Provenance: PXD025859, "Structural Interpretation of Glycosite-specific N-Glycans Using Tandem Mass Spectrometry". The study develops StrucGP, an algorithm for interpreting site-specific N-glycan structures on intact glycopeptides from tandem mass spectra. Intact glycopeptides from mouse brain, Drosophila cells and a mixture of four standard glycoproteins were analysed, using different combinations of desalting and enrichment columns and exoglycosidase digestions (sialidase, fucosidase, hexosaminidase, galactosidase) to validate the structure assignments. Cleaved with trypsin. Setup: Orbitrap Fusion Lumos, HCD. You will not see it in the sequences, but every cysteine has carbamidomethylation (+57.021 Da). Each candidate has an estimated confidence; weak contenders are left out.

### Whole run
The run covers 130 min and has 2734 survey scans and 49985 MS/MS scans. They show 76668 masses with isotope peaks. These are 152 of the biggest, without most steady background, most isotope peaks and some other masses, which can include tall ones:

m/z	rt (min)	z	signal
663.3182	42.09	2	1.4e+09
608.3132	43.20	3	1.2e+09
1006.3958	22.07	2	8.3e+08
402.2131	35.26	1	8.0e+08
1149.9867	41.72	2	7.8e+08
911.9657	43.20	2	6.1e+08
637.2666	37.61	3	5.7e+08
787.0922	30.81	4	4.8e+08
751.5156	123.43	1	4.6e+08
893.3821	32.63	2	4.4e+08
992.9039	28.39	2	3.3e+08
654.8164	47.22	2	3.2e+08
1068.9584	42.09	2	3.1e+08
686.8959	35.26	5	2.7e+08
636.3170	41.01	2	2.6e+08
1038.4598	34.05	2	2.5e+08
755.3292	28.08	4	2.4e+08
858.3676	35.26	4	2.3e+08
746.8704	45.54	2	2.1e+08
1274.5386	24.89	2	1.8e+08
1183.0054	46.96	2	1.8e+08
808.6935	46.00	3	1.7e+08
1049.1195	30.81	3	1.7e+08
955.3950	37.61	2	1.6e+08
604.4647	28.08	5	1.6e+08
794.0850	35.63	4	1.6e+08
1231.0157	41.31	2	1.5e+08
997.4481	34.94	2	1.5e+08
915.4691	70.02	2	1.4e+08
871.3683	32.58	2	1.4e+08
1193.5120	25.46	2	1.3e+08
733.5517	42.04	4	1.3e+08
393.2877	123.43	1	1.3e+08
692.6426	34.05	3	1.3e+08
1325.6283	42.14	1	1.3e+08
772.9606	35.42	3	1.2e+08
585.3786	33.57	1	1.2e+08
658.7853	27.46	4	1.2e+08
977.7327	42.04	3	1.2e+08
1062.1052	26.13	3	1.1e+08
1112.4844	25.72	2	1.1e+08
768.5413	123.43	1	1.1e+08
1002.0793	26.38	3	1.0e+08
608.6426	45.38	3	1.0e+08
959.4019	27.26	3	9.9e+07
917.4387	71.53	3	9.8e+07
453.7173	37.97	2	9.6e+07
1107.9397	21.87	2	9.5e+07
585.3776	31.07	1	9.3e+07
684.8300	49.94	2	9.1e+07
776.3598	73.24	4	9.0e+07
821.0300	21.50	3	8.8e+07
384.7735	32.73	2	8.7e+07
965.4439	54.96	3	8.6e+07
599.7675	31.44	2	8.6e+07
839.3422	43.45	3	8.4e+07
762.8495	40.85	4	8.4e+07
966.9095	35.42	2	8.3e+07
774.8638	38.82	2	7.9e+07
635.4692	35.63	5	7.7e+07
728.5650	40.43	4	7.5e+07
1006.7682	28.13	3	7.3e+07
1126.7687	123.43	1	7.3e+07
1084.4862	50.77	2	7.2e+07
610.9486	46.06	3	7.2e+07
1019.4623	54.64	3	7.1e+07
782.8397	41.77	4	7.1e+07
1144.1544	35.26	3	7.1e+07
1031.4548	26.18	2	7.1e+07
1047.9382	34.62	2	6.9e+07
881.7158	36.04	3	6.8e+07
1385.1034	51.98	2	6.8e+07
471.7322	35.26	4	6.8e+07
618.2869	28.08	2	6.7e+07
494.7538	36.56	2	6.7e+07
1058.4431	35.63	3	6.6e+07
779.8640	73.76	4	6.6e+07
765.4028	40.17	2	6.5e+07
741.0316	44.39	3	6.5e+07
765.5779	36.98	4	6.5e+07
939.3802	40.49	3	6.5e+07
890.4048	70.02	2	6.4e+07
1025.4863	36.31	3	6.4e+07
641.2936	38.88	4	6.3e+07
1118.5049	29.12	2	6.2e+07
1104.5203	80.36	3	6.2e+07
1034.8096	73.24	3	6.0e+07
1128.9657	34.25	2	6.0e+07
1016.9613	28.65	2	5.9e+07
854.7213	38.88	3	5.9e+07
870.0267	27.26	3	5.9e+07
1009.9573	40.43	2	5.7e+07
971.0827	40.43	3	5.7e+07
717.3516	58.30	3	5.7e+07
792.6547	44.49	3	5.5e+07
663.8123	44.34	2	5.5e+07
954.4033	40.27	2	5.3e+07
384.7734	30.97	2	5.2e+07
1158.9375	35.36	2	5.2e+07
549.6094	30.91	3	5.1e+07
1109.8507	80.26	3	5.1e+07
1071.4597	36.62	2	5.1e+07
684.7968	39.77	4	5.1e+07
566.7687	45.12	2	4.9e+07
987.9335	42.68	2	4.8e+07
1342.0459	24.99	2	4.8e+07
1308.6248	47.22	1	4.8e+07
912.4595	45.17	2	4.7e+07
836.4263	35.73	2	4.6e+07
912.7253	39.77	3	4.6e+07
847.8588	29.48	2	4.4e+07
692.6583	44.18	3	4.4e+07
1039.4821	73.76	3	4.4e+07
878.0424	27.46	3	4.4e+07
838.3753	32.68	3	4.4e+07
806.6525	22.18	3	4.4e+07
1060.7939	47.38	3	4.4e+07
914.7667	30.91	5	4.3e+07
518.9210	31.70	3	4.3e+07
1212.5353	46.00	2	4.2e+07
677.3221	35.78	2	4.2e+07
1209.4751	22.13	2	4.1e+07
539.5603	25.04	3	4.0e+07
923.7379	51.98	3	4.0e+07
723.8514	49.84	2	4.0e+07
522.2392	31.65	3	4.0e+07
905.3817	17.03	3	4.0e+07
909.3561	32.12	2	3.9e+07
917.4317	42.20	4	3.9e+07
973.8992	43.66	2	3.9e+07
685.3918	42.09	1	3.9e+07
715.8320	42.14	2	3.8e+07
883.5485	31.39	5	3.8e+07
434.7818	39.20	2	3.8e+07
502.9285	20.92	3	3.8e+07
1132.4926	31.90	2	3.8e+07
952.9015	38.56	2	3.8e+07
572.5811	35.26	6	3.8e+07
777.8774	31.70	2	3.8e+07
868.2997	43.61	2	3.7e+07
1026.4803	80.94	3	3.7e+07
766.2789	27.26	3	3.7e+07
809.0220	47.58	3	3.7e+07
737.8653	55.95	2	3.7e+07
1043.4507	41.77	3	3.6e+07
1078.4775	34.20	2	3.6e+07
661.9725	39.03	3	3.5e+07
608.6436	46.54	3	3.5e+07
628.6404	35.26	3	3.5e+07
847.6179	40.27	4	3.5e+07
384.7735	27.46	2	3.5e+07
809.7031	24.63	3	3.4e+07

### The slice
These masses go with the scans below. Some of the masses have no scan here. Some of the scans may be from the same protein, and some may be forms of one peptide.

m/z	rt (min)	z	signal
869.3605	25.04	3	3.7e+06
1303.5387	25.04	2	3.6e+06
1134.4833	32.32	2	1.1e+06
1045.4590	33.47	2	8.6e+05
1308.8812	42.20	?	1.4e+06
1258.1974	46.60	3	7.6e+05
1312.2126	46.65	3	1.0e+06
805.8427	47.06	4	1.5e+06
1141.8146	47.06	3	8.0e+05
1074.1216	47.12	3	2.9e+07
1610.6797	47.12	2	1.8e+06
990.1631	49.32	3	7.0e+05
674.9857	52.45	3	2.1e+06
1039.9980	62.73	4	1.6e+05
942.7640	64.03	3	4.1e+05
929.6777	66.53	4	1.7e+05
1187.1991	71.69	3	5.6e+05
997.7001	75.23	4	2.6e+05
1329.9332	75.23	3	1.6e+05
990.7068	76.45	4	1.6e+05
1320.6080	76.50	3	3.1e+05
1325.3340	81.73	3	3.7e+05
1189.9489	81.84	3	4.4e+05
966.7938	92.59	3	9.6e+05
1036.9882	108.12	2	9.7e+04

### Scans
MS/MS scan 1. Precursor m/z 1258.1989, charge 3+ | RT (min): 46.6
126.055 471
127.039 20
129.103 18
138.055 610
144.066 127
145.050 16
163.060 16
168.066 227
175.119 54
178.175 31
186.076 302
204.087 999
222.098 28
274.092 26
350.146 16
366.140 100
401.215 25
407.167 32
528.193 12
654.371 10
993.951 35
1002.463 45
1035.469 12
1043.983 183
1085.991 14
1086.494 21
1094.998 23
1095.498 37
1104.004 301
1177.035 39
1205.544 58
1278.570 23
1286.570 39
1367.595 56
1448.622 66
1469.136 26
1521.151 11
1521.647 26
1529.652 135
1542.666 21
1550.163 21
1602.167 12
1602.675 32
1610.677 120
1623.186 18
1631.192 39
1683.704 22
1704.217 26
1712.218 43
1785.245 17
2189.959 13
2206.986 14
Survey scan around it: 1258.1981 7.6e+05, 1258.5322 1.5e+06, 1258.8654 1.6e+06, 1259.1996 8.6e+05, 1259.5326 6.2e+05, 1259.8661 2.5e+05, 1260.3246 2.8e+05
Annotation: none made
First choice: unidentified

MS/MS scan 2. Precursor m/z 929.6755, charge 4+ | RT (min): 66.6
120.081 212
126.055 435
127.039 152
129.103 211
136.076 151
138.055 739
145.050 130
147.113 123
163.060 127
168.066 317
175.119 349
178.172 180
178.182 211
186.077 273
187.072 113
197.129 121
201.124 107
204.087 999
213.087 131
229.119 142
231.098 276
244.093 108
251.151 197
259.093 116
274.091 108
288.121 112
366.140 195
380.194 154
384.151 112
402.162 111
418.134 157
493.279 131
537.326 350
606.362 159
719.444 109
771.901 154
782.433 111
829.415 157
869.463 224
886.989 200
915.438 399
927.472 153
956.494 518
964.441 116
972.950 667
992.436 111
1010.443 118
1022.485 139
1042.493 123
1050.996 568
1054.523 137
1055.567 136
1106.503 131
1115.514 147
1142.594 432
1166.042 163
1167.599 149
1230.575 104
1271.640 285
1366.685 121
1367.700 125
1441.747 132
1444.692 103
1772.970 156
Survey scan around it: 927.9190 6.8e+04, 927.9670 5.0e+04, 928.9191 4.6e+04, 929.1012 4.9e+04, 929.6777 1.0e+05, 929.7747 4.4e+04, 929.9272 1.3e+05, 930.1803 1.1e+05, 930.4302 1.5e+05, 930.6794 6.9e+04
Annotation: y1 at 175.12, y4 at 537.33, y7 at 782.43, y8 at 869.46, y9 at 956.49, y10 at 1055.57, y11 at 1142.59, y12 at 1271.64, y14 at 1441.75, y15++ at 771.90, y16++ at 829.42, y18++ at 915.44, y19++ at 972.95, y20++ at 1022.49, y21++ at 1051.00, y22++ at 1115.51, y23++ at 1166.04, y24++ at 1230.58, y13-NH3 at 1367.70, y19-NH3++ at 964.44, y21-NH3++ at 1042.49, y22-H2O++ at 1106.50, b3-H2O at 244.09, b5-H2O at 402.16, b11-H2O at 1010.44, int EG at 187.07, int VE-CO at 201.12, int ET-H2O at 213.09, int VE at 229.12, int ET at 231.10, int EE at 259.09, int TEG at 288.12, Imm-F at 120.08
First choice: SSSSASSFTSVVEETEGVDGDDTGLESVSSSGTPHKR, probability 99%
Protein: Rap1 GTPase-activating protein 1 (Rap1gap, A2ALS5)

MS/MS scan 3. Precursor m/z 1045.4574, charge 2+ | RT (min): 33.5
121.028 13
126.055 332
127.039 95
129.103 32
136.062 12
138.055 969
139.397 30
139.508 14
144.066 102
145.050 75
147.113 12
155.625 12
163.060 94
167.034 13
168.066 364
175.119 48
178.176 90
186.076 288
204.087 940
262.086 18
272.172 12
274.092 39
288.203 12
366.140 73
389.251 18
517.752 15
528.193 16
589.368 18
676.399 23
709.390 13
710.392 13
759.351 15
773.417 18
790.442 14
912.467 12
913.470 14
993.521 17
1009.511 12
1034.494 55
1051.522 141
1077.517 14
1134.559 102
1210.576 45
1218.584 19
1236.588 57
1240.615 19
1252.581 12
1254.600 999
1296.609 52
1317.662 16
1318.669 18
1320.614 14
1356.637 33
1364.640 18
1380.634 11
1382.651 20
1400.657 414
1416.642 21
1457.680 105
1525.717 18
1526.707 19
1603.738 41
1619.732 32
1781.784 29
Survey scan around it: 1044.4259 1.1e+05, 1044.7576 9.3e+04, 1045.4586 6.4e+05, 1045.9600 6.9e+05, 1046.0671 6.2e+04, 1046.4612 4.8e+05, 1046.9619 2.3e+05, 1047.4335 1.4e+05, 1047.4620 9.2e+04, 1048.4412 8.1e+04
Annotation: y1 at 175.12, y2 at 288.20, y3 at 389.25, y5 at 589.37, y6 at 676.40, y7 at 790.44, b2 at 262.09, y7-NH3 at 773.42, ox HexNAc fragment at 138.06, ox HexNAc fragment at 144.07, ox HexNAc-2H2O at 168.07, ox HexNAc-H2O at 186.08, ox HexNAc at 204.09, ox HexHexNAc at 366.14, ox Hex2HexNAc at 528.19, Y0 at 1051.52, Y1 at 1254.60, Y1+Fuc at 1400.66, Y2 at 1457.68, Y2+Fuc at 1603.74, Y3 at 1619.73, Y4 at 1781.78
First choice: TCN(+1038.38)SSLTLR, probability 90%
Protein: Metabotropic glutamate receptor 5 (Grm5, Q3UVX5)

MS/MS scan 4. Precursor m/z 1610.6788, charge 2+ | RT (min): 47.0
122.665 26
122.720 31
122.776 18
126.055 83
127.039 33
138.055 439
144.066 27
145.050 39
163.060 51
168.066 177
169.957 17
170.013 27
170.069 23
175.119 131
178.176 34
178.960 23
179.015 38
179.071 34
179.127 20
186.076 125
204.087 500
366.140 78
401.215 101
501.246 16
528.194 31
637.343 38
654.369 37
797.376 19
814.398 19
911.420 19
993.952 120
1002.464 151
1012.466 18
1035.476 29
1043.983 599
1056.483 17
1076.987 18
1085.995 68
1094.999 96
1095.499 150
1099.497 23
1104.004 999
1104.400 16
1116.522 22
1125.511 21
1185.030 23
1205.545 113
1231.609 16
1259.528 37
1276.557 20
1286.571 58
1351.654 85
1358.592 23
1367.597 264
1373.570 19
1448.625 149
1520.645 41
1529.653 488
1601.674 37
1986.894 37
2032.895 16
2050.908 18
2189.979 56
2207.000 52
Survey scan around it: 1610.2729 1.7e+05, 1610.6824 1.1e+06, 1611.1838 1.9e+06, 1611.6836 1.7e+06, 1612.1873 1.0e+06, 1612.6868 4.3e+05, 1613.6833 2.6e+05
Annotation: y1 at 175.12, y3 at 401.22, y5 at 654.37, y6 at 814.40, y9 at 1116.52, y10 at 1276.56, b5 at 501.25, y5-NH3 at 637.34, y6-NH3 at 797.38, y7-NH3 at 911.42, y8-NH3 at 1012.47, y9-NH3 at 1099.50, y10-NH3 at 1259.53, y11-NH3 at 1373.57, ox HexNAc fragment at 138.06, ox HexNAc fragment at 144.07, ox HexNAc-2H2O at 168.07, ox HexNAc-H2O at 186.08, ox HexNAc at 204.09, ox HexHexNAc at 366.14, ox Hex2HexNAc at 528.19, Y0++ at 1002.46, Y1++ at 1104.00, Y2++ at 1205.55, Y3++ at 1286.57, Y4++ at 1367.60, Y5++ at 1448.63, Y1 at 2207.00
First choice: GGSLWLN(+1216.42)CSTNCPRPER, probability 90%
Protein: Intercellular adhesion molecule 5 (Icam5, Q60625)

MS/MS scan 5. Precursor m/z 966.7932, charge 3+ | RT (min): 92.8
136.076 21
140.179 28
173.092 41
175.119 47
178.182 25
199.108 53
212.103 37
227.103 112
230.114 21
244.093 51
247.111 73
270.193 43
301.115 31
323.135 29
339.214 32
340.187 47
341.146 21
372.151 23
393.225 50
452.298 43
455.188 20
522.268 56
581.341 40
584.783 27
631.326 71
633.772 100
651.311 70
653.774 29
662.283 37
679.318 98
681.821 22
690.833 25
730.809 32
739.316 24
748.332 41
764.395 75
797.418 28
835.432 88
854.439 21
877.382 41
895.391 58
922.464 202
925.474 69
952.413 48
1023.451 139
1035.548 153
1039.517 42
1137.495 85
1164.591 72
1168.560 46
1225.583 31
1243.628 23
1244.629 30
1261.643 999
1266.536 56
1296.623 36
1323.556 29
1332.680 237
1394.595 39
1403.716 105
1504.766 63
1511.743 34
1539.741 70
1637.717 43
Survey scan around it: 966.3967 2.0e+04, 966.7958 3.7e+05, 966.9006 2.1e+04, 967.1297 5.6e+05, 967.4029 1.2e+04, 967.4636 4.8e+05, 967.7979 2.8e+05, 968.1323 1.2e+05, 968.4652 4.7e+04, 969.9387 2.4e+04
Annotation: y1 at 175.12, y8 at 1023.45, y9 at 1137.50, y10 at 1266.54, y10++ at 633.77, y15 at 1637.72, b10 at 1261.64, b10++ at 631.33, b22++ at 1225.58, y7-NH3 at 877.38, b3-NH3 at 372.15, b10-H2O at 1243.63, b10-NH3 at 1244.63, int GGE at 244.09
First choice: MEKTLM(+15.99)LERLGAGGEENEMAGWHHR, probability 60%; or M(+15.99)EKTLMLERLGAGGEENEMAGWHHR, probability 30%
The doubt is over which residue is modified.
Protein: Tetratricopeptide repeat protein 7A (TTC7A, A0A3Q1MSG0, Bos taurus)

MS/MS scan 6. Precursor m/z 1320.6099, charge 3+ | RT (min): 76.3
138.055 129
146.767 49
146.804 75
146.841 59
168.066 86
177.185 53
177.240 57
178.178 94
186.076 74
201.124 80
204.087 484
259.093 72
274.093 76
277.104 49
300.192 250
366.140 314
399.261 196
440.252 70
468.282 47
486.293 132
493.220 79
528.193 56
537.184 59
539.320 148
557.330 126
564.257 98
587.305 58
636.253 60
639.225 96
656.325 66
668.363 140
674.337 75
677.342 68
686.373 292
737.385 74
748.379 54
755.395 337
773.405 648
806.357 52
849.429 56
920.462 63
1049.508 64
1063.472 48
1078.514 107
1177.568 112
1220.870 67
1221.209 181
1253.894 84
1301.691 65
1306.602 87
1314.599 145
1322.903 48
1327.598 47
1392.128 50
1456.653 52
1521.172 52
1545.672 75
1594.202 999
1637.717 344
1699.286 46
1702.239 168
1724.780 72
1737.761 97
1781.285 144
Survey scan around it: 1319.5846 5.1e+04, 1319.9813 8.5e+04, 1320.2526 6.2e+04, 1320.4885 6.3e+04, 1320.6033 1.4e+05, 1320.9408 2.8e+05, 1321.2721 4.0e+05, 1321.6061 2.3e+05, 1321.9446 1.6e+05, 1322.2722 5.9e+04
Annotation: y4 at 493.22, y5 at 564.26, y6 at 677.34, y7 at 748.38, y8 at 849.43, y9 at 920.46, y10 at 1049.51, y12 at 1177.57, y13 at 1306.60, y20++ at 1078.51, y28++ at 1545.67, y29++ at 1594.20, y30++ at 1637.72, y31++ at 1702.24, y32++ at 1737.76, y33++ at 1781.29, y34+++ at 1220.87, y35+++ at 1253.89, b2 at 201.12, b3 at 300.19, b4 at 399.26, b5 at 486.29, b6 at 557.33, b7 at 686.37, b8 at 773.41, b20++ at 1063.47, b24++ at 1327.60, b25++ at 1392.13, b5-H2O at 468.28, b6-H2O at 539.32, b7-H2O at 668.36, b8-H2O at 755.40, precursor-H2O+++ at 1314.60, y34+++ isotope at 1221.21
First choice: TVVVSAESPPQMDESSCPSHQTWLEGAEATALACSAR, probability 99%
Protein: Intercellular adhesion molecule 5 (Icam5, Q60625)

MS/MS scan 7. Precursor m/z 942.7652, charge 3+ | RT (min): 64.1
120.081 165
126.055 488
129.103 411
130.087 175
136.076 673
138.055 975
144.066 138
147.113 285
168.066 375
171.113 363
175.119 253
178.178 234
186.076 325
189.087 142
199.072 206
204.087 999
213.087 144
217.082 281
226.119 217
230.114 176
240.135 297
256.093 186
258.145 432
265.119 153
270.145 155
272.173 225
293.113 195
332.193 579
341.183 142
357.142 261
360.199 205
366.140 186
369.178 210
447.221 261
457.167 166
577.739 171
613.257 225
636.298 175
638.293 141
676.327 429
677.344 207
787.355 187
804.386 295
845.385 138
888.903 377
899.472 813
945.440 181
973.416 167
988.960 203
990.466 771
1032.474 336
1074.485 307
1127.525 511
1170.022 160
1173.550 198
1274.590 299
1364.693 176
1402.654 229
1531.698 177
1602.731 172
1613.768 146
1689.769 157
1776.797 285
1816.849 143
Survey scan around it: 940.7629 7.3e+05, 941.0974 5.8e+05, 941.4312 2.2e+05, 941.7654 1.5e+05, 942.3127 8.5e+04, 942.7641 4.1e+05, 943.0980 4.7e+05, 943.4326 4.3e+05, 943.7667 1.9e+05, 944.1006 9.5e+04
Annotation: y1 at 147.11, y3 at 332.19, y4 at 447.22, y6 at 676.33, y7 at 804.39, y8 at 990.47, y9 at 1127.53, y10 at 1274.59, y11 at 1402.65, y12 at 1531.70, y13 at 1602.73, y14 at 1689.77, y14++ at 845.39, y15 at 1776.80, y15++ at 888.90, y16++ at 945.44, y17++ at 988.96, y18++ at 1032.47, y21++ at 1170.02, b2 at 171.11, b3 at 258.15, y1-H2O at 129.10, y1-NH3 at 130.09, y7-NH3 at 787.36, b3-H2O at 240.14, b4-H2O at 369.18, int SE-CO at 189.09, int SE-H2O at 199.07, int SE at 217.08, int QT at 230.11, Imm-F at 120.08
First choice: LGSETGSMSSISSAEQFHWQTQDGQK, probability 99%
Protein: Catenin delta 2 (Ctnnd2, E9QKH8)

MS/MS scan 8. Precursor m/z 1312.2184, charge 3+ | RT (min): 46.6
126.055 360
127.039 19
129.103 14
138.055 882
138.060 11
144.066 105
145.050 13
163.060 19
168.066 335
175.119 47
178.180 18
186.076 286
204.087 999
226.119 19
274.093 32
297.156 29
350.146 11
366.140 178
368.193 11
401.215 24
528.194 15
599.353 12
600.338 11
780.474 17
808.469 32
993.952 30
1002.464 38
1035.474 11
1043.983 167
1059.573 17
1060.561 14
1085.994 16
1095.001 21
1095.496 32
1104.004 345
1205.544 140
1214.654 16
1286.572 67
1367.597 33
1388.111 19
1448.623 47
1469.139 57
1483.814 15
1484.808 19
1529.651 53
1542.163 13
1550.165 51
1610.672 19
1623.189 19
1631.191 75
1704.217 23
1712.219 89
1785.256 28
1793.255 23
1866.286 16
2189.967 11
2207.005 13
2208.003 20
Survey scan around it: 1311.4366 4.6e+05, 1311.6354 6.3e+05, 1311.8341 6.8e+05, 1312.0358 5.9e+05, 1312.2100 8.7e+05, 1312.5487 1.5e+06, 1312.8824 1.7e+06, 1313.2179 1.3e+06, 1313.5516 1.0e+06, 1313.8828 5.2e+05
Annotation: none made
First choice: unassigned

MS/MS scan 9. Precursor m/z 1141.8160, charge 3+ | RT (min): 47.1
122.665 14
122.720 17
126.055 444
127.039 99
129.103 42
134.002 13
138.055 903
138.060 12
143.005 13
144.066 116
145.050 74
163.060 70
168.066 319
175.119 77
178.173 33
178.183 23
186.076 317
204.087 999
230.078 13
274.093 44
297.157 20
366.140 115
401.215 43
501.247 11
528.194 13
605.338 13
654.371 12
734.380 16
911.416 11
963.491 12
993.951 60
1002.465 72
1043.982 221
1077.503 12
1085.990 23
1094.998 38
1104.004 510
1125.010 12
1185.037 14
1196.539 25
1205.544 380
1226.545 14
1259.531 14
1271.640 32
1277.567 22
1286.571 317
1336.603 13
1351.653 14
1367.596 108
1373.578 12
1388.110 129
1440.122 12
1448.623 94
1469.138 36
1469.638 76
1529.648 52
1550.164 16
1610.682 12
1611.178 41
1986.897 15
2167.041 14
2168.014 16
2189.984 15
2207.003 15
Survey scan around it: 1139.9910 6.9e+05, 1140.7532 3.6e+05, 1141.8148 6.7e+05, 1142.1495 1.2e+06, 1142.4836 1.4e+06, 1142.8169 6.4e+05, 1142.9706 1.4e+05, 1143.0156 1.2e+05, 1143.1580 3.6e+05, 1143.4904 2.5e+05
Annotation: y1 at 175.12, y3 at 401.22, y5 at 654.37, b5 at 501.25, y7-NH3 at 911.42, y10-NH3 at 1259.53, y11-NH3 at 1373.58, b4-H2O at 297.16, ox HexNAc fragment at 138.06, ox HexNAc fragment at 144.07, ox HexNAc-2H2O at 168.07, ox HexNAc-H2O at 186.08, ox HexNAc at 204.09, ox HexHexNAc at 366.14, ox Hex2HexNAc at 528.19, Y0++ at 1002.47, Y1++ at 1104.00, Y2++ at 1205.54, Y3++ at 1286.57, Y4++ at 1367.60, Y5++ at 1448.62, Y1 at 2207.00
First choice: GGSLWLN(+1419.50)CSTNCPRPER, probability 90%
Protein: Intercellular adhesion molecule 5 (Icam5, Q60625)

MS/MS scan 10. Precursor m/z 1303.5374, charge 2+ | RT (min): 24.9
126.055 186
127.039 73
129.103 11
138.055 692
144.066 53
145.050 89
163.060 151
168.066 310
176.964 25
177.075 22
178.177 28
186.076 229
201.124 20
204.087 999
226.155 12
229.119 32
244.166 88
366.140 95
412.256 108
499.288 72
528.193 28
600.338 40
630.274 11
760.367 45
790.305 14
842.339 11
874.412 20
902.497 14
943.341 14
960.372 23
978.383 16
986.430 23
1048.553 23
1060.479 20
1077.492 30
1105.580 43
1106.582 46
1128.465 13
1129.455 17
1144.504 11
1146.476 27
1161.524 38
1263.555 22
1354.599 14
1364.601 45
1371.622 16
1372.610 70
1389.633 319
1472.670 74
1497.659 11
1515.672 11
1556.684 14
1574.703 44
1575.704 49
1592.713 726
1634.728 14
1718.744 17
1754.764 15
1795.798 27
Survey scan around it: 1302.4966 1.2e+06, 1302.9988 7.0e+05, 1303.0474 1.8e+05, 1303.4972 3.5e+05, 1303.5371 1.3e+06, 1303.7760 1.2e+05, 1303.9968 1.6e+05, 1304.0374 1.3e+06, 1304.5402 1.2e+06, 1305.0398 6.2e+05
Annotation: y2 at 244.17, y4 at 412.26, y5 at 499.29, y6 at 600.34, y7 at 760.37, y8 at 874.41, y10 at 1060.48, y11 at 1161.52, b2 at 229.12, b6 at 630.27, b7 at 790.31, b9 at 978.38, b11 at 1146.48, y1-H2O at 129.10, y2-H2O at 226.16, y9-NH3 at 986.43, y11-NH3 at 1144.50, b9-H2O at 960.37, b11-H2O at 1128.47, b11-NH3 at 1129.46, a2 at 201.12, ox HexNAc fragment at 138.06, ox HexNAc fragment at 144.07, ox HexNAc-2H2O at 168.07, ox HexNAc-H2O at 186.08, ox HexNAc at 204.09, ox HexHexNAc at 366.14, ox Hex2HexNAc at 528.19, Y0 at 1389.63, Y1 at 1592.71, Y2 at 1795.80
First choice: VETGEN(+1216.42)CTSPAPK, probability 90%
Protein: Inositol 1,4,5-trisphosphate-gated calcium channel ITPR1 (Itpr1, P11881)

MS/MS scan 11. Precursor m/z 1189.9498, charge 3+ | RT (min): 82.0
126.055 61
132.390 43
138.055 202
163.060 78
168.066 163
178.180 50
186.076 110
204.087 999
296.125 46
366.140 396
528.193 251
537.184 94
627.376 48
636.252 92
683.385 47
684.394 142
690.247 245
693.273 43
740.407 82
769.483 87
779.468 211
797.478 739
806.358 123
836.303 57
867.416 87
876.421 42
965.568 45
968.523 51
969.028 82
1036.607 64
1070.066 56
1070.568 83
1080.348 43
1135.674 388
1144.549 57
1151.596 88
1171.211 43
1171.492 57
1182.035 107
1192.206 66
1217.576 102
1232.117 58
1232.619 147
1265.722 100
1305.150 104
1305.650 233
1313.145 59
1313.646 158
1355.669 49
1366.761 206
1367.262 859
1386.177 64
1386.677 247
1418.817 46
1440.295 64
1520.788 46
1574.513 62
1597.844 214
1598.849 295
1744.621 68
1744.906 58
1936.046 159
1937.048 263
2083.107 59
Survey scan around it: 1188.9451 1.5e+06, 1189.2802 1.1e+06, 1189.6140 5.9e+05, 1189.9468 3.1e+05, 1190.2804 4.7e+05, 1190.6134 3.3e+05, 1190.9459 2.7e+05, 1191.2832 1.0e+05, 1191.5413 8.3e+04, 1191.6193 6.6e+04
Annotation: none made
First choice: unidentified

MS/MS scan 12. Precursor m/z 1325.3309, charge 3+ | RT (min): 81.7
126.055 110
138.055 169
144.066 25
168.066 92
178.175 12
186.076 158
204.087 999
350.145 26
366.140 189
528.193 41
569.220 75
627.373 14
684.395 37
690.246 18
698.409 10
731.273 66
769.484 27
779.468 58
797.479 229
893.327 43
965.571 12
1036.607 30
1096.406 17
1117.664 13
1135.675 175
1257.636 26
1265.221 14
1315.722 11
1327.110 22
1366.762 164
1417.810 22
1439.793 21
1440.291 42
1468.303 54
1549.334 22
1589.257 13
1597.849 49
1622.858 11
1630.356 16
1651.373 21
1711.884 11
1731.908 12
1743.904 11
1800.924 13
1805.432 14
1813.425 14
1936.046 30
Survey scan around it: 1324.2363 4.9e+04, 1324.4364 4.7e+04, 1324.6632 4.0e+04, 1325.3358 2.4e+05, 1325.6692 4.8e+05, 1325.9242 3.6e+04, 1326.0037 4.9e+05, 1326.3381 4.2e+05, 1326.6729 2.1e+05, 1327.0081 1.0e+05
Annotation: b6 at 627.37, b7 at 684.40, b8 at 797.48, b10 at 965.57, b11 at 1036.61, b12 at 1135.68, b15 at 1417.81, b8-H2O at 779.47, b12-H2O at 1117.66, a8 at 769.48, ox HexNAc fragment at 138.06, ox HexNAc fragment at 144.07, ox HexNAc-2H2O at 168.07, ox HexNAc-H2O at 186.08, ox HexNAc at 204.09, ox HexHexNAc at 366.14, ox Hex2HexNAc at 528.19, Y0++ at 1265.22, Y1++ at 1366.76, Y1+Fuc++ at 1439.79, Y2++ at 1468.30, Y3++ at 1549.33, Y4++ at 1630.36, Y1+Fuc++ isotope at 1440.29
First choice: ALVTLEGIPAAVPGQPAELQLN(+1444.53)VTK, probability 90%
Protein: Intercellular adhesion molecule 5 (Icam5, Q60625)

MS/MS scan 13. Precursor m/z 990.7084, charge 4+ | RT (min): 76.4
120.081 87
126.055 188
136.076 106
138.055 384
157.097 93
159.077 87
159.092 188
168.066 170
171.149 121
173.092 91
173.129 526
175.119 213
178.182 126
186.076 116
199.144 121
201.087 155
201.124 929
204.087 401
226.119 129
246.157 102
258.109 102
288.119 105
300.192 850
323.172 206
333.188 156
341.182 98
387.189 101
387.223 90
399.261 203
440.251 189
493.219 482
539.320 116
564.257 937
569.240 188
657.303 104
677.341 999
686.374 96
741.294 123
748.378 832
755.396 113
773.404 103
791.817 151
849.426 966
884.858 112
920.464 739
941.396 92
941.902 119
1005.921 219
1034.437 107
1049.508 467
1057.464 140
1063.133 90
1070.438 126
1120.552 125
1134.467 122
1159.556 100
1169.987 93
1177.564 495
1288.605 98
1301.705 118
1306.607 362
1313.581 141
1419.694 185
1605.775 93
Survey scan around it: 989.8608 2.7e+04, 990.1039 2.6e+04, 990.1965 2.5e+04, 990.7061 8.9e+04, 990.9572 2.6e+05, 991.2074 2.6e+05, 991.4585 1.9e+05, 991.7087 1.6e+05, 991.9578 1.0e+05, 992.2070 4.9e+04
Same neutral mass as scan 6, at another charge and at about the same time. The peaks in common include scan 6's y5, y6, y7, y8, y9, y10, y12 and y13.
Annotation: y1 at 175.12, y2 at 246.16, y3 at 333.19, y4 at 493.22, y5 at 564.26, y6 at 677.34, y7 at 748.38, y8 at 849.43, y9 at 920.46, y10 at 1049.51, y11 at 1120.55, y12 at 1177.56, y13 at 1306.61, y14 at 1419.69, y15 at 1605.78, y29+++ at 1063.13, b2 at 201.12, b3 at 300.19, b4 at 399.26, b7 at 686.37, b8 at 773.40, y12-H2O at 1159.56, y13-H2O at 1288.61, b6-H2O at 539.32, b8-H2O at 755.40, a2 at 173.13, int SA at 159.08, int VV-CO at 171.15, int AT at 173.09, int VV at 199.14, int AE at 201.09, int PQ at 226.12, int EGA at 258.11, int SAE at 288.12, int PPQ at 323.17, int VSAE at 387.19, int PPQMD at 569.24, Imm-W at 159.09
First choice: TVVVSAESPPQMDESSCPSHQTWLEGAEATALACSAR, probability 99%
Protein: Intercellular adhesion molecule 5 (Icam5, Q60625)

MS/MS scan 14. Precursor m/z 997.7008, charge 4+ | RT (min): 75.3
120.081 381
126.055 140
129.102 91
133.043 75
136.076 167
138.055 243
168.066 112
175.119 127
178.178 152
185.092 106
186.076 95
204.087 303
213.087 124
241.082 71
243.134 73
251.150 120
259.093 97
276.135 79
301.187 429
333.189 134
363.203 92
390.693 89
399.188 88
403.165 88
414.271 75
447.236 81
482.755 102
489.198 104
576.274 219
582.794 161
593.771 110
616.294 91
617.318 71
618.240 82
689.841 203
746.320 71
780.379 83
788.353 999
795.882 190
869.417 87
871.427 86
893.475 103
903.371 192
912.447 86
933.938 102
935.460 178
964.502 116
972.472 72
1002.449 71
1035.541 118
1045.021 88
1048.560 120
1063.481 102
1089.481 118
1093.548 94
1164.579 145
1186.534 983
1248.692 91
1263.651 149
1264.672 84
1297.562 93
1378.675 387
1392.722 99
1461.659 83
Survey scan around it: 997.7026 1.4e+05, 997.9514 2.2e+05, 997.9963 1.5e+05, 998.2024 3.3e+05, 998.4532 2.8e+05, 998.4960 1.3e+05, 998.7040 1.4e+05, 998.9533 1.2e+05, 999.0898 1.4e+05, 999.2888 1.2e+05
Annotation: y1 at 175.12, y3 at 333.19, y5 at 576.27, y7 at 788.35, y9 at 1002.45, y10 at 1089.48, y11 at 1186.53, y11++ at 593.77, y13 at 1461.66, b2 at 251.15, b6 at 617.32, b7 at 780.38, b7++ at 390.69, b8++ at 447.24, b9 at 964.50, b9++ at 482.76, b10 at 1035.54, b11 at 1164.58, b11++ at 582.79, b12 at 1263.65, b13 at 1378.68, b13++ at 689.84, b15++ at 795.88, b16++ at 869.42, b17++ at 933.94, y12-NH3 at 1297.56, int PS at 185.09, int DP at 213.09, int EE-H2O at 241.08, int LE at 243.13, int EE at 259.09, int FQ at 276.14, int PSVD at 399.19, int ECL at 403.17, int PDFE at 489.20, int PDFEE at 618.24, Imm-F at 120.08, Imm-C(cam) at 133.04, Imm-Y at 136.08
First choice: HLATGHYLAAEVDPDFEEECLEFQPSVDPDQDASR, probability 99%
Protein: Inositol 1,4,5-trisphosphate-gated calcium channel ITPR1 (Itpr1, P11881)
Likely interfering peptide: VGESTESGTVIFCDVLPGK (2+, m/z 998.00): y3 at 301.19, y4 at 414.27, y8 at 935.46, y13 at 1392.72

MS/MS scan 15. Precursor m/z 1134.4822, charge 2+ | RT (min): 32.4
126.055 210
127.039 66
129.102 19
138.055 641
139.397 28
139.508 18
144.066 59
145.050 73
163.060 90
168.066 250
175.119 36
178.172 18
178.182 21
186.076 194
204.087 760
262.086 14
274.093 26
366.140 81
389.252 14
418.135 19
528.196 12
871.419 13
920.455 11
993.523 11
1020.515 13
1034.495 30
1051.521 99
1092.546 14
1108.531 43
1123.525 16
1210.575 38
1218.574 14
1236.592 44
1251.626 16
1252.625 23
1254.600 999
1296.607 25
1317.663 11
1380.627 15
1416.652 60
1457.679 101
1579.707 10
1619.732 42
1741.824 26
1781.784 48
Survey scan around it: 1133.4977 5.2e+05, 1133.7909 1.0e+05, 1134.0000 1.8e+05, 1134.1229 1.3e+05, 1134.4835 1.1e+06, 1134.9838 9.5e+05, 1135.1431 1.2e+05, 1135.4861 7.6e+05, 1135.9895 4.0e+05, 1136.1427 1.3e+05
Annotation: y1 at 175.12, y3 at 389.25, b2 at 262.09, ox HexNAc fragment at 138.06, ox HexNAc fragment at 144.07, ox HexNAc-2H2O at 168.07, ox HexNAc-H2O at 186.08, ox HexNAc at 204.09, ox HexHexNAc at 366.14, ox Hex2HexNAc at 528.20, Y0 at 1051.52, Y1 at 1254.60, Y2 at 1457.68, Y3 at 1619.73, Y4 at 1781.78
First choice: TCN(+1216.42)SSLTLR, probability 90%
Protein: Metabotropic glutamate receptor 5 (Grm5, Q3UVX5)

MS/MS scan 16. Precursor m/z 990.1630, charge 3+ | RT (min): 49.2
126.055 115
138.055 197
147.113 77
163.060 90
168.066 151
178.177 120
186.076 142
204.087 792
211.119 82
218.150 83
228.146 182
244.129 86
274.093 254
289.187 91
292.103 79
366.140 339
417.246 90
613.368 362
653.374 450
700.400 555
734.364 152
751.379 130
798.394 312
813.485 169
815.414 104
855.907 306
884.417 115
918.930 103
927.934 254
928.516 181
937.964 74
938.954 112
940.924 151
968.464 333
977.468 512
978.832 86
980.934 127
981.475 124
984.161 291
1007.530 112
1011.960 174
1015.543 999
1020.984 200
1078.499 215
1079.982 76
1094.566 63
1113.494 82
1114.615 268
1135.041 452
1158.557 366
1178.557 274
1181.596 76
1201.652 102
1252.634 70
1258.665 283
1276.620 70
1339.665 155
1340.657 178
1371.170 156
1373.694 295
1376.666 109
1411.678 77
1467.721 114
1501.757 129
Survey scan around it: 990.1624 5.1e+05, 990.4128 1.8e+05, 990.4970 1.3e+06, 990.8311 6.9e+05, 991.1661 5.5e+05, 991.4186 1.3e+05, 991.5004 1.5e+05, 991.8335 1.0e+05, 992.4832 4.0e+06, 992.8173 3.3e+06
Annotation: y1 at 147.11, y2 at 218.15, y3 at 289.19, y4 at 417.25, y6 at 613.37, y7 at 700.40, y8 at 813.49, y9 at 928.52, y10 at 1015.54, y11 at 1114.62, y12 at 1201.65, y13 at 1258.67, y14 at 1373.69, y15 at 1501.76, y15++ at 751.38, y16++ at 815.41, y19++ at 937.96, y20++ at 981.48, y23++ at 1158.56, y27++ at 1371.17, b2 at 228.15, b6 at 653.37, b9 at 1007.53, b10 at 1094.57, b11 at 1181.60, b13 at 1339.67, b14 at 1467.72, b14++ at 734.36, b15++ at 798.39, b16++ at 855.91, b17++ at 884.42, b18++ at 927.93, b19++ at 977.47, b20++ at 1020.98, b21++ at 1078.50, b22++ at 1135.04, b23++ at 1178.56, b25++ at 1276.62, b26++ at 1340.66, b28++ at 1411.68, b2-NH3 at 211.12, b18-H2O++ at 918.93, b19-H2O++ at 968.46, precursor-H2O+++ at 984.16, int GSV at 244.13
First choice: ARPSQLPEQSSSAQQN(+0.98)GSVSDISPVQAAK, probability 99%
Protein: Kinesin-like protein KIF2A (Kif2a, P28740)

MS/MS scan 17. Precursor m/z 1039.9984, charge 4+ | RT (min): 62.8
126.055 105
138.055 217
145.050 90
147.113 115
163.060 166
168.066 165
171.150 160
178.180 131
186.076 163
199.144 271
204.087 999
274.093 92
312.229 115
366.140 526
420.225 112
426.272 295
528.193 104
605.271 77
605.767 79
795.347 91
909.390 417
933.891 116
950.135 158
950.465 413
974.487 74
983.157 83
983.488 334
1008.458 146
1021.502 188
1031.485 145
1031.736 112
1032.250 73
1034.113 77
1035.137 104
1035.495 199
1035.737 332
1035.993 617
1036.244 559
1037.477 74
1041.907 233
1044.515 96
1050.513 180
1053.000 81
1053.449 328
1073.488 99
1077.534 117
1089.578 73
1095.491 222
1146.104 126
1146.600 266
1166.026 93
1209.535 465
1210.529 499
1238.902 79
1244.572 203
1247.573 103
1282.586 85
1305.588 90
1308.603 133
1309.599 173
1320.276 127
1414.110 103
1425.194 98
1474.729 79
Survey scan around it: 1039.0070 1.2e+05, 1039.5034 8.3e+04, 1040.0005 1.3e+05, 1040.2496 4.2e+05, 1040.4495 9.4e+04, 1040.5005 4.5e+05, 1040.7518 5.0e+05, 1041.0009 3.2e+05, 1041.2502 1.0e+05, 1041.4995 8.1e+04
Annotation: y1 at 147.11, y3 at 420.23, y6 at 795.35, y7 at 909.39, y8 at 1008.46, y9 at 1095.49, y10 at 1209.54, y10++ at 605.27, y11 at 1308.60, y16++ at 933.89, y34+++ at 1244.57, y35+++ at 1282.59, y36+++ at 1320.28, b2 at 199.14, b3 at 312.23, b4 at 426.27, b22++ at 1146.10, b27++ at 1425.19, b27+++ at 950.47, b28++ at 1474.73, b28+++ at 983.49, b29+++ at 1021.50, b30+++ at 1050.51, a2 at 171.15, precursor-H2O++++ at 1035.50, precursor-NH3++++ at 1035.74, y10++ isotope at 605.77, precursor-NH3++++ isotope at 1035.99, precursor-NH3++++ 2nd isotope at 1036.24, b22++ isotope at 1146.60, y10 isotope at 1210.53, y11 isotope at 1309.60
First choice: VVLNPVNAGQPLHASSHQLVDNPGCN(+0.98)EVNSVNCNTSWK, probability 30%; or VVLNPVN(+0.98)AGQPLHASSHQLVDNPGCNEVNSVNCNTSWK, probability 20%; or VVLNPVNAGQPLHASSHQ(+0.98)LVDNPGCNEVNSVNCNTSWK, probability 10%; or VVLNPVNAGQ(+0.98)PLHASSHQLVDNPGCNEVNSVNCNTSWK, probability 10%
The doubt is over which residue is modified.
Protein: Inositol 1,4,5-trisphosphate-gated calcium channel ITPR1 (Itpr1, P11881), if the peptide is right

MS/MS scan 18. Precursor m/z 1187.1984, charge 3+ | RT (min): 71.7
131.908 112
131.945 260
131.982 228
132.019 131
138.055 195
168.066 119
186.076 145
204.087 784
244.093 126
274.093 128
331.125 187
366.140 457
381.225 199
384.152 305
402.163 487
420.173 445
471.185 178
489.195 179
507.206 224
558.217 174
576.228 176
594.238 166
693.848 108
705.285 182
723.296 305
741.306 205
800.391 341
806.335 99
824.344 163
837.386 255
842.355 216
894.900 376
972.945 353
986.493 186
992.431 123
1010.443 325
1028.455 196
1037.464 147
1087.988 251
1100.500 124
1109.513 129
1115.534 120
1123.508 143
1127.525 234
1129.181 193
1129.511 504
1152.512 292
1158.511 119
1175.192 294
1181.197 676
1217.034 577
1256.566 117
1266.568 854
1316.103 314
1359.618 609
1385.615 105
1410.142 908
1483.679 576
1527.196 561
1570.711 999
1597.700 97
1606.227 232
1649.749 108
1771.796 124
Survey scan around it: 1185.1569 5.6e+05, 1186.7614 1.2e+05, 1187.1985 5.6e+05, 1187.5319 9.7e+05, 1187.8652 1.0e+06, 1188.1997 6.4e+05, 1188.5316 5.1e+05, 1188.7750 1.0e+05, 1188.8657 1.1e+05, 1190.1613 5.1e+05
Relative to scan 2, the neutral mass is about 156.10 Da lighter. Moved by the same mass, divided by the ion's charge: scan 2's y4 to 381.23 (y3 here), y9 to 800.39 (y8 here), y11 to 986.49 (y10 here), y12 to 1115.53 (y11 here), y15++ to 693.85 (y14++ here).
Annotation: y3 at 381.23, y8 at 800.39, y10 at 986.49, y11 at 1115.53, y14++ at 693.85, y17++ at 837.39, y18++ at 894.90, y20++ at 972.95, y21++ at 1037.46, y22++ at 1087.99, y23++ at 1152.51, y24++ at 1217.03, y25++ at 1266.57, y26++ at 1316.10, y27++ at 1359.62, y28++ at 1410.14, y29++ at 1483.68, y30++ at 1527.20, y31++ at 1570.71, y32++ at 1606.23, y33++ at 1649.75, y34+++ at 1129.18, b5 at 420.17, b6 at 507.21, b7 at 594.24, b8 at 741.31, b9 at 842.36, b11 at 1028.46, b12 at 1127.53, b13 at 1256.57, b14 at 1385.62, b18 at 1771.80, b3-H2O at 244.09, b4-H2O at 331.13, b5-H2O at 402.16, b6-H2O at 489.20, b7-H2O at 576.23, b8-H2O at 723.30, b9-H2O at 824.34, b11-H2O at 1010.44, b12-H2O at 1109.51, b16-H2O at 1597.70, precursor-H2O+++ at 1181.20, y34+++ isotope at 1129.51
First choice: SSSSASSFTSVVEETEGVDGDDTGLESVSSSGTPHK, probability 99%
Protein: Rap1 GTPase-activating protein 1 (Rap1gap, A2ALS5)

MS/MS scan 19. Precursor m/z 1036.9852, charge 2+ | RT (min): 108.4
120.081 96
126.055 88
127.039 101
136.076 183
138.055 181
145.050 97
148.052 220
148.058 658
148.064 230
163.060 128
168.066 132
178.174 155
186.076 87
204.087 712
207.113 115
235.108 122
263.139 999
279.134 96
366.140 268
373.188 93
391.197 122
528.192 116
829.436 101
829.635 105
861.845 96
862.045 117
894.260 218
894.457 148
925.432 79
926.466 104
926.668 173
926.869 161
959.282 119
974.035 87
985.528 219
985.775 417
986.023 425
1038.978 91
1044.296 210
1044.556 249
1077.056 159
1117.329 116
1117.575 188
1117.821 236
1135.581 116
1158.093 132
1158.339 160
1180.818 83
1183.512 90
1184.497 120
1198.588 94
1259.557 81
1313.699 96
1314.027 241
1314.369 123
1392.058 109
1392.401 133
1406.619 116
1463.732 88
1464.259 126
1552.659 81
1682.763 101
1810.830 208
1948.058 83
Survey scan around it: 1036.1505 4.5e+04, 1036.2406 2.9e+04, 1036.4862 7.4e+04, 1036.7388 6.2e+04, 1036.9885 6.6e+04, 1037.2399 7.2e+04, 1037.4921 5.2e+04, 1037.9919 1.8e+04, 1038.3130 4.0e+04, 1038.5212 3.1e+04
Annotation: y2 at 263.14, y3 at 391.20, b12 at 1259.56, b13 at 1406.62, b15 at 1682.76, b16 at 1810.83, y3-H2O at 373.19, b14-NH3 at 1552.66, Imm-F at 120.08, Imm-Y at 136.08
First choice: VTLDEAGNEGSWFYIQPF, probability 60%
Protein: Inositol 1,4,5-trisphosphate-gated calcium channel ITPR1 (Itpr1, P11881), if the peptide is right

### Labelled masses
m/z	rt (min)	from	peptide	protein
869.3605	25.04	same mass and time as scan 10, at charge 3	VETGEN(+1216.42)CTSPAPK	Itpr1
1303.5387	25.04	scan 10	VETGEN(+1216.42)CTSPAPK	Itpr1
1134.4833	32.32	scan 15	TCN(+1216.42)SSLTLR	Grm5
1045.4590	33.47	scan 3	TCN(+1038.38)SSLTLR	Grm5
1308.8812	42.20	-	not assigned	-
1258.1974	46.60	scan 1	not assigned	-
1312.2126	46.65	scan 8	not assigned	-
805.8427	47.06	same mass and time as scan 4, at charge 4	GGSLWLN(+1216.42)CSTNCPRPER	Icam5
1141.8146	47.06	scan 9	GGSLWLN(+1419.50)CSTNCPRPER	Icam5
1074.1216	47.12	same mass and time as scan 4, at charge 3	GGSLWLN(+1216.42)CSTNCPRPER	Icam5
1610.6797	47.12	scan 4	GGSLWLN(+1216.42)CSTNCPRPER	Icam5
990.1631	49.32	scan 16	ARPSQLPEQSSSAQQN(+0.98)GSVSDISPVQAAK	Kif2a
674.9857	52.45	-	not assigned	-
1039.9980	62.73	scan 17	VVLNPVNAGQPLHASSHQLVDNPGCN(+0.98)EVNSVNCNTSWK (only a guess)	Itpr1, if the peptide is right
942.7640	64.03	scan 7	LGSETGSMSSISSAEQFHWQTQDGQK	Ctnnd2
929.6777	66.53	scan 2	SSSSASSFTSVVEETEGVDGDDTGLESVSSSGTPHKR	Rap1gap
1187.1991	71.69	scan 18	SSSSASSFTSVVEETEGVDGDDTGLESVSSSGTPHK	Rap1gap
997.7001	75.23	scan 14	HLATGHYLAAEVDPDFEEECLEFQPSVDPDQDASR	Itpr1
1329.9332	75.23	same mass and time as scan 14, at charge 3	HLATGHYLAAEVDPDFEEECLEFQPSVDPDQDASR	Itpr1
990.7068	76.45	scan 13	TVVVSAESPPQMDESSCPSHQTWLEGAEATALACSAR	Icam5
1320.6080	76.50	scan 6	TVVVSAESPPQMDESSCPSHQTWLEGAEATALACSAR	Icam5
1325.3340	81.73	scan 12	ALVTLEGIPAAVPGQPAELQLN(+1444.53)VTK	Icam5
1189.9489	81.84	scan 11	not assigned	-
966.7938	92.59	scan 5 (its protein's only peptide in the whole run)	MEKTLM(+15.99)LERLGAGGEENEMAGWHHR (site uncertain)	TTC7A (rests on one peptide)
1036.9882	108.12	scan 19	VTLDEAGNEGSWFYIQPF (uncertain)	Itpr1, if the peptide is right

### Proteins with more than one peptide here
- Scans 2 and 18: 2 peptides of Rap1 GTPase-activating protein 1 (Rap1gap, A2ALS5). These scans cover residues 568-604 of its 663 residues.
- Scans 4, 6, 9, 12 and 13: 3 peptides of Intercellular adhesion molecule 5 (Icam5, Q60625). These scans cover residues 48-64, 350-374 and 656-692 of its 917 residues.
- Scans 10 and 14: 2 peptides of Inositol 1,4,5-trisphosphate-gated calcium channel ITPR1 (Itpr1, P11881). These scans cover residues 307-341 and 2498-2510 of its 2749 residues. Scans 17 and 19 may belong here too.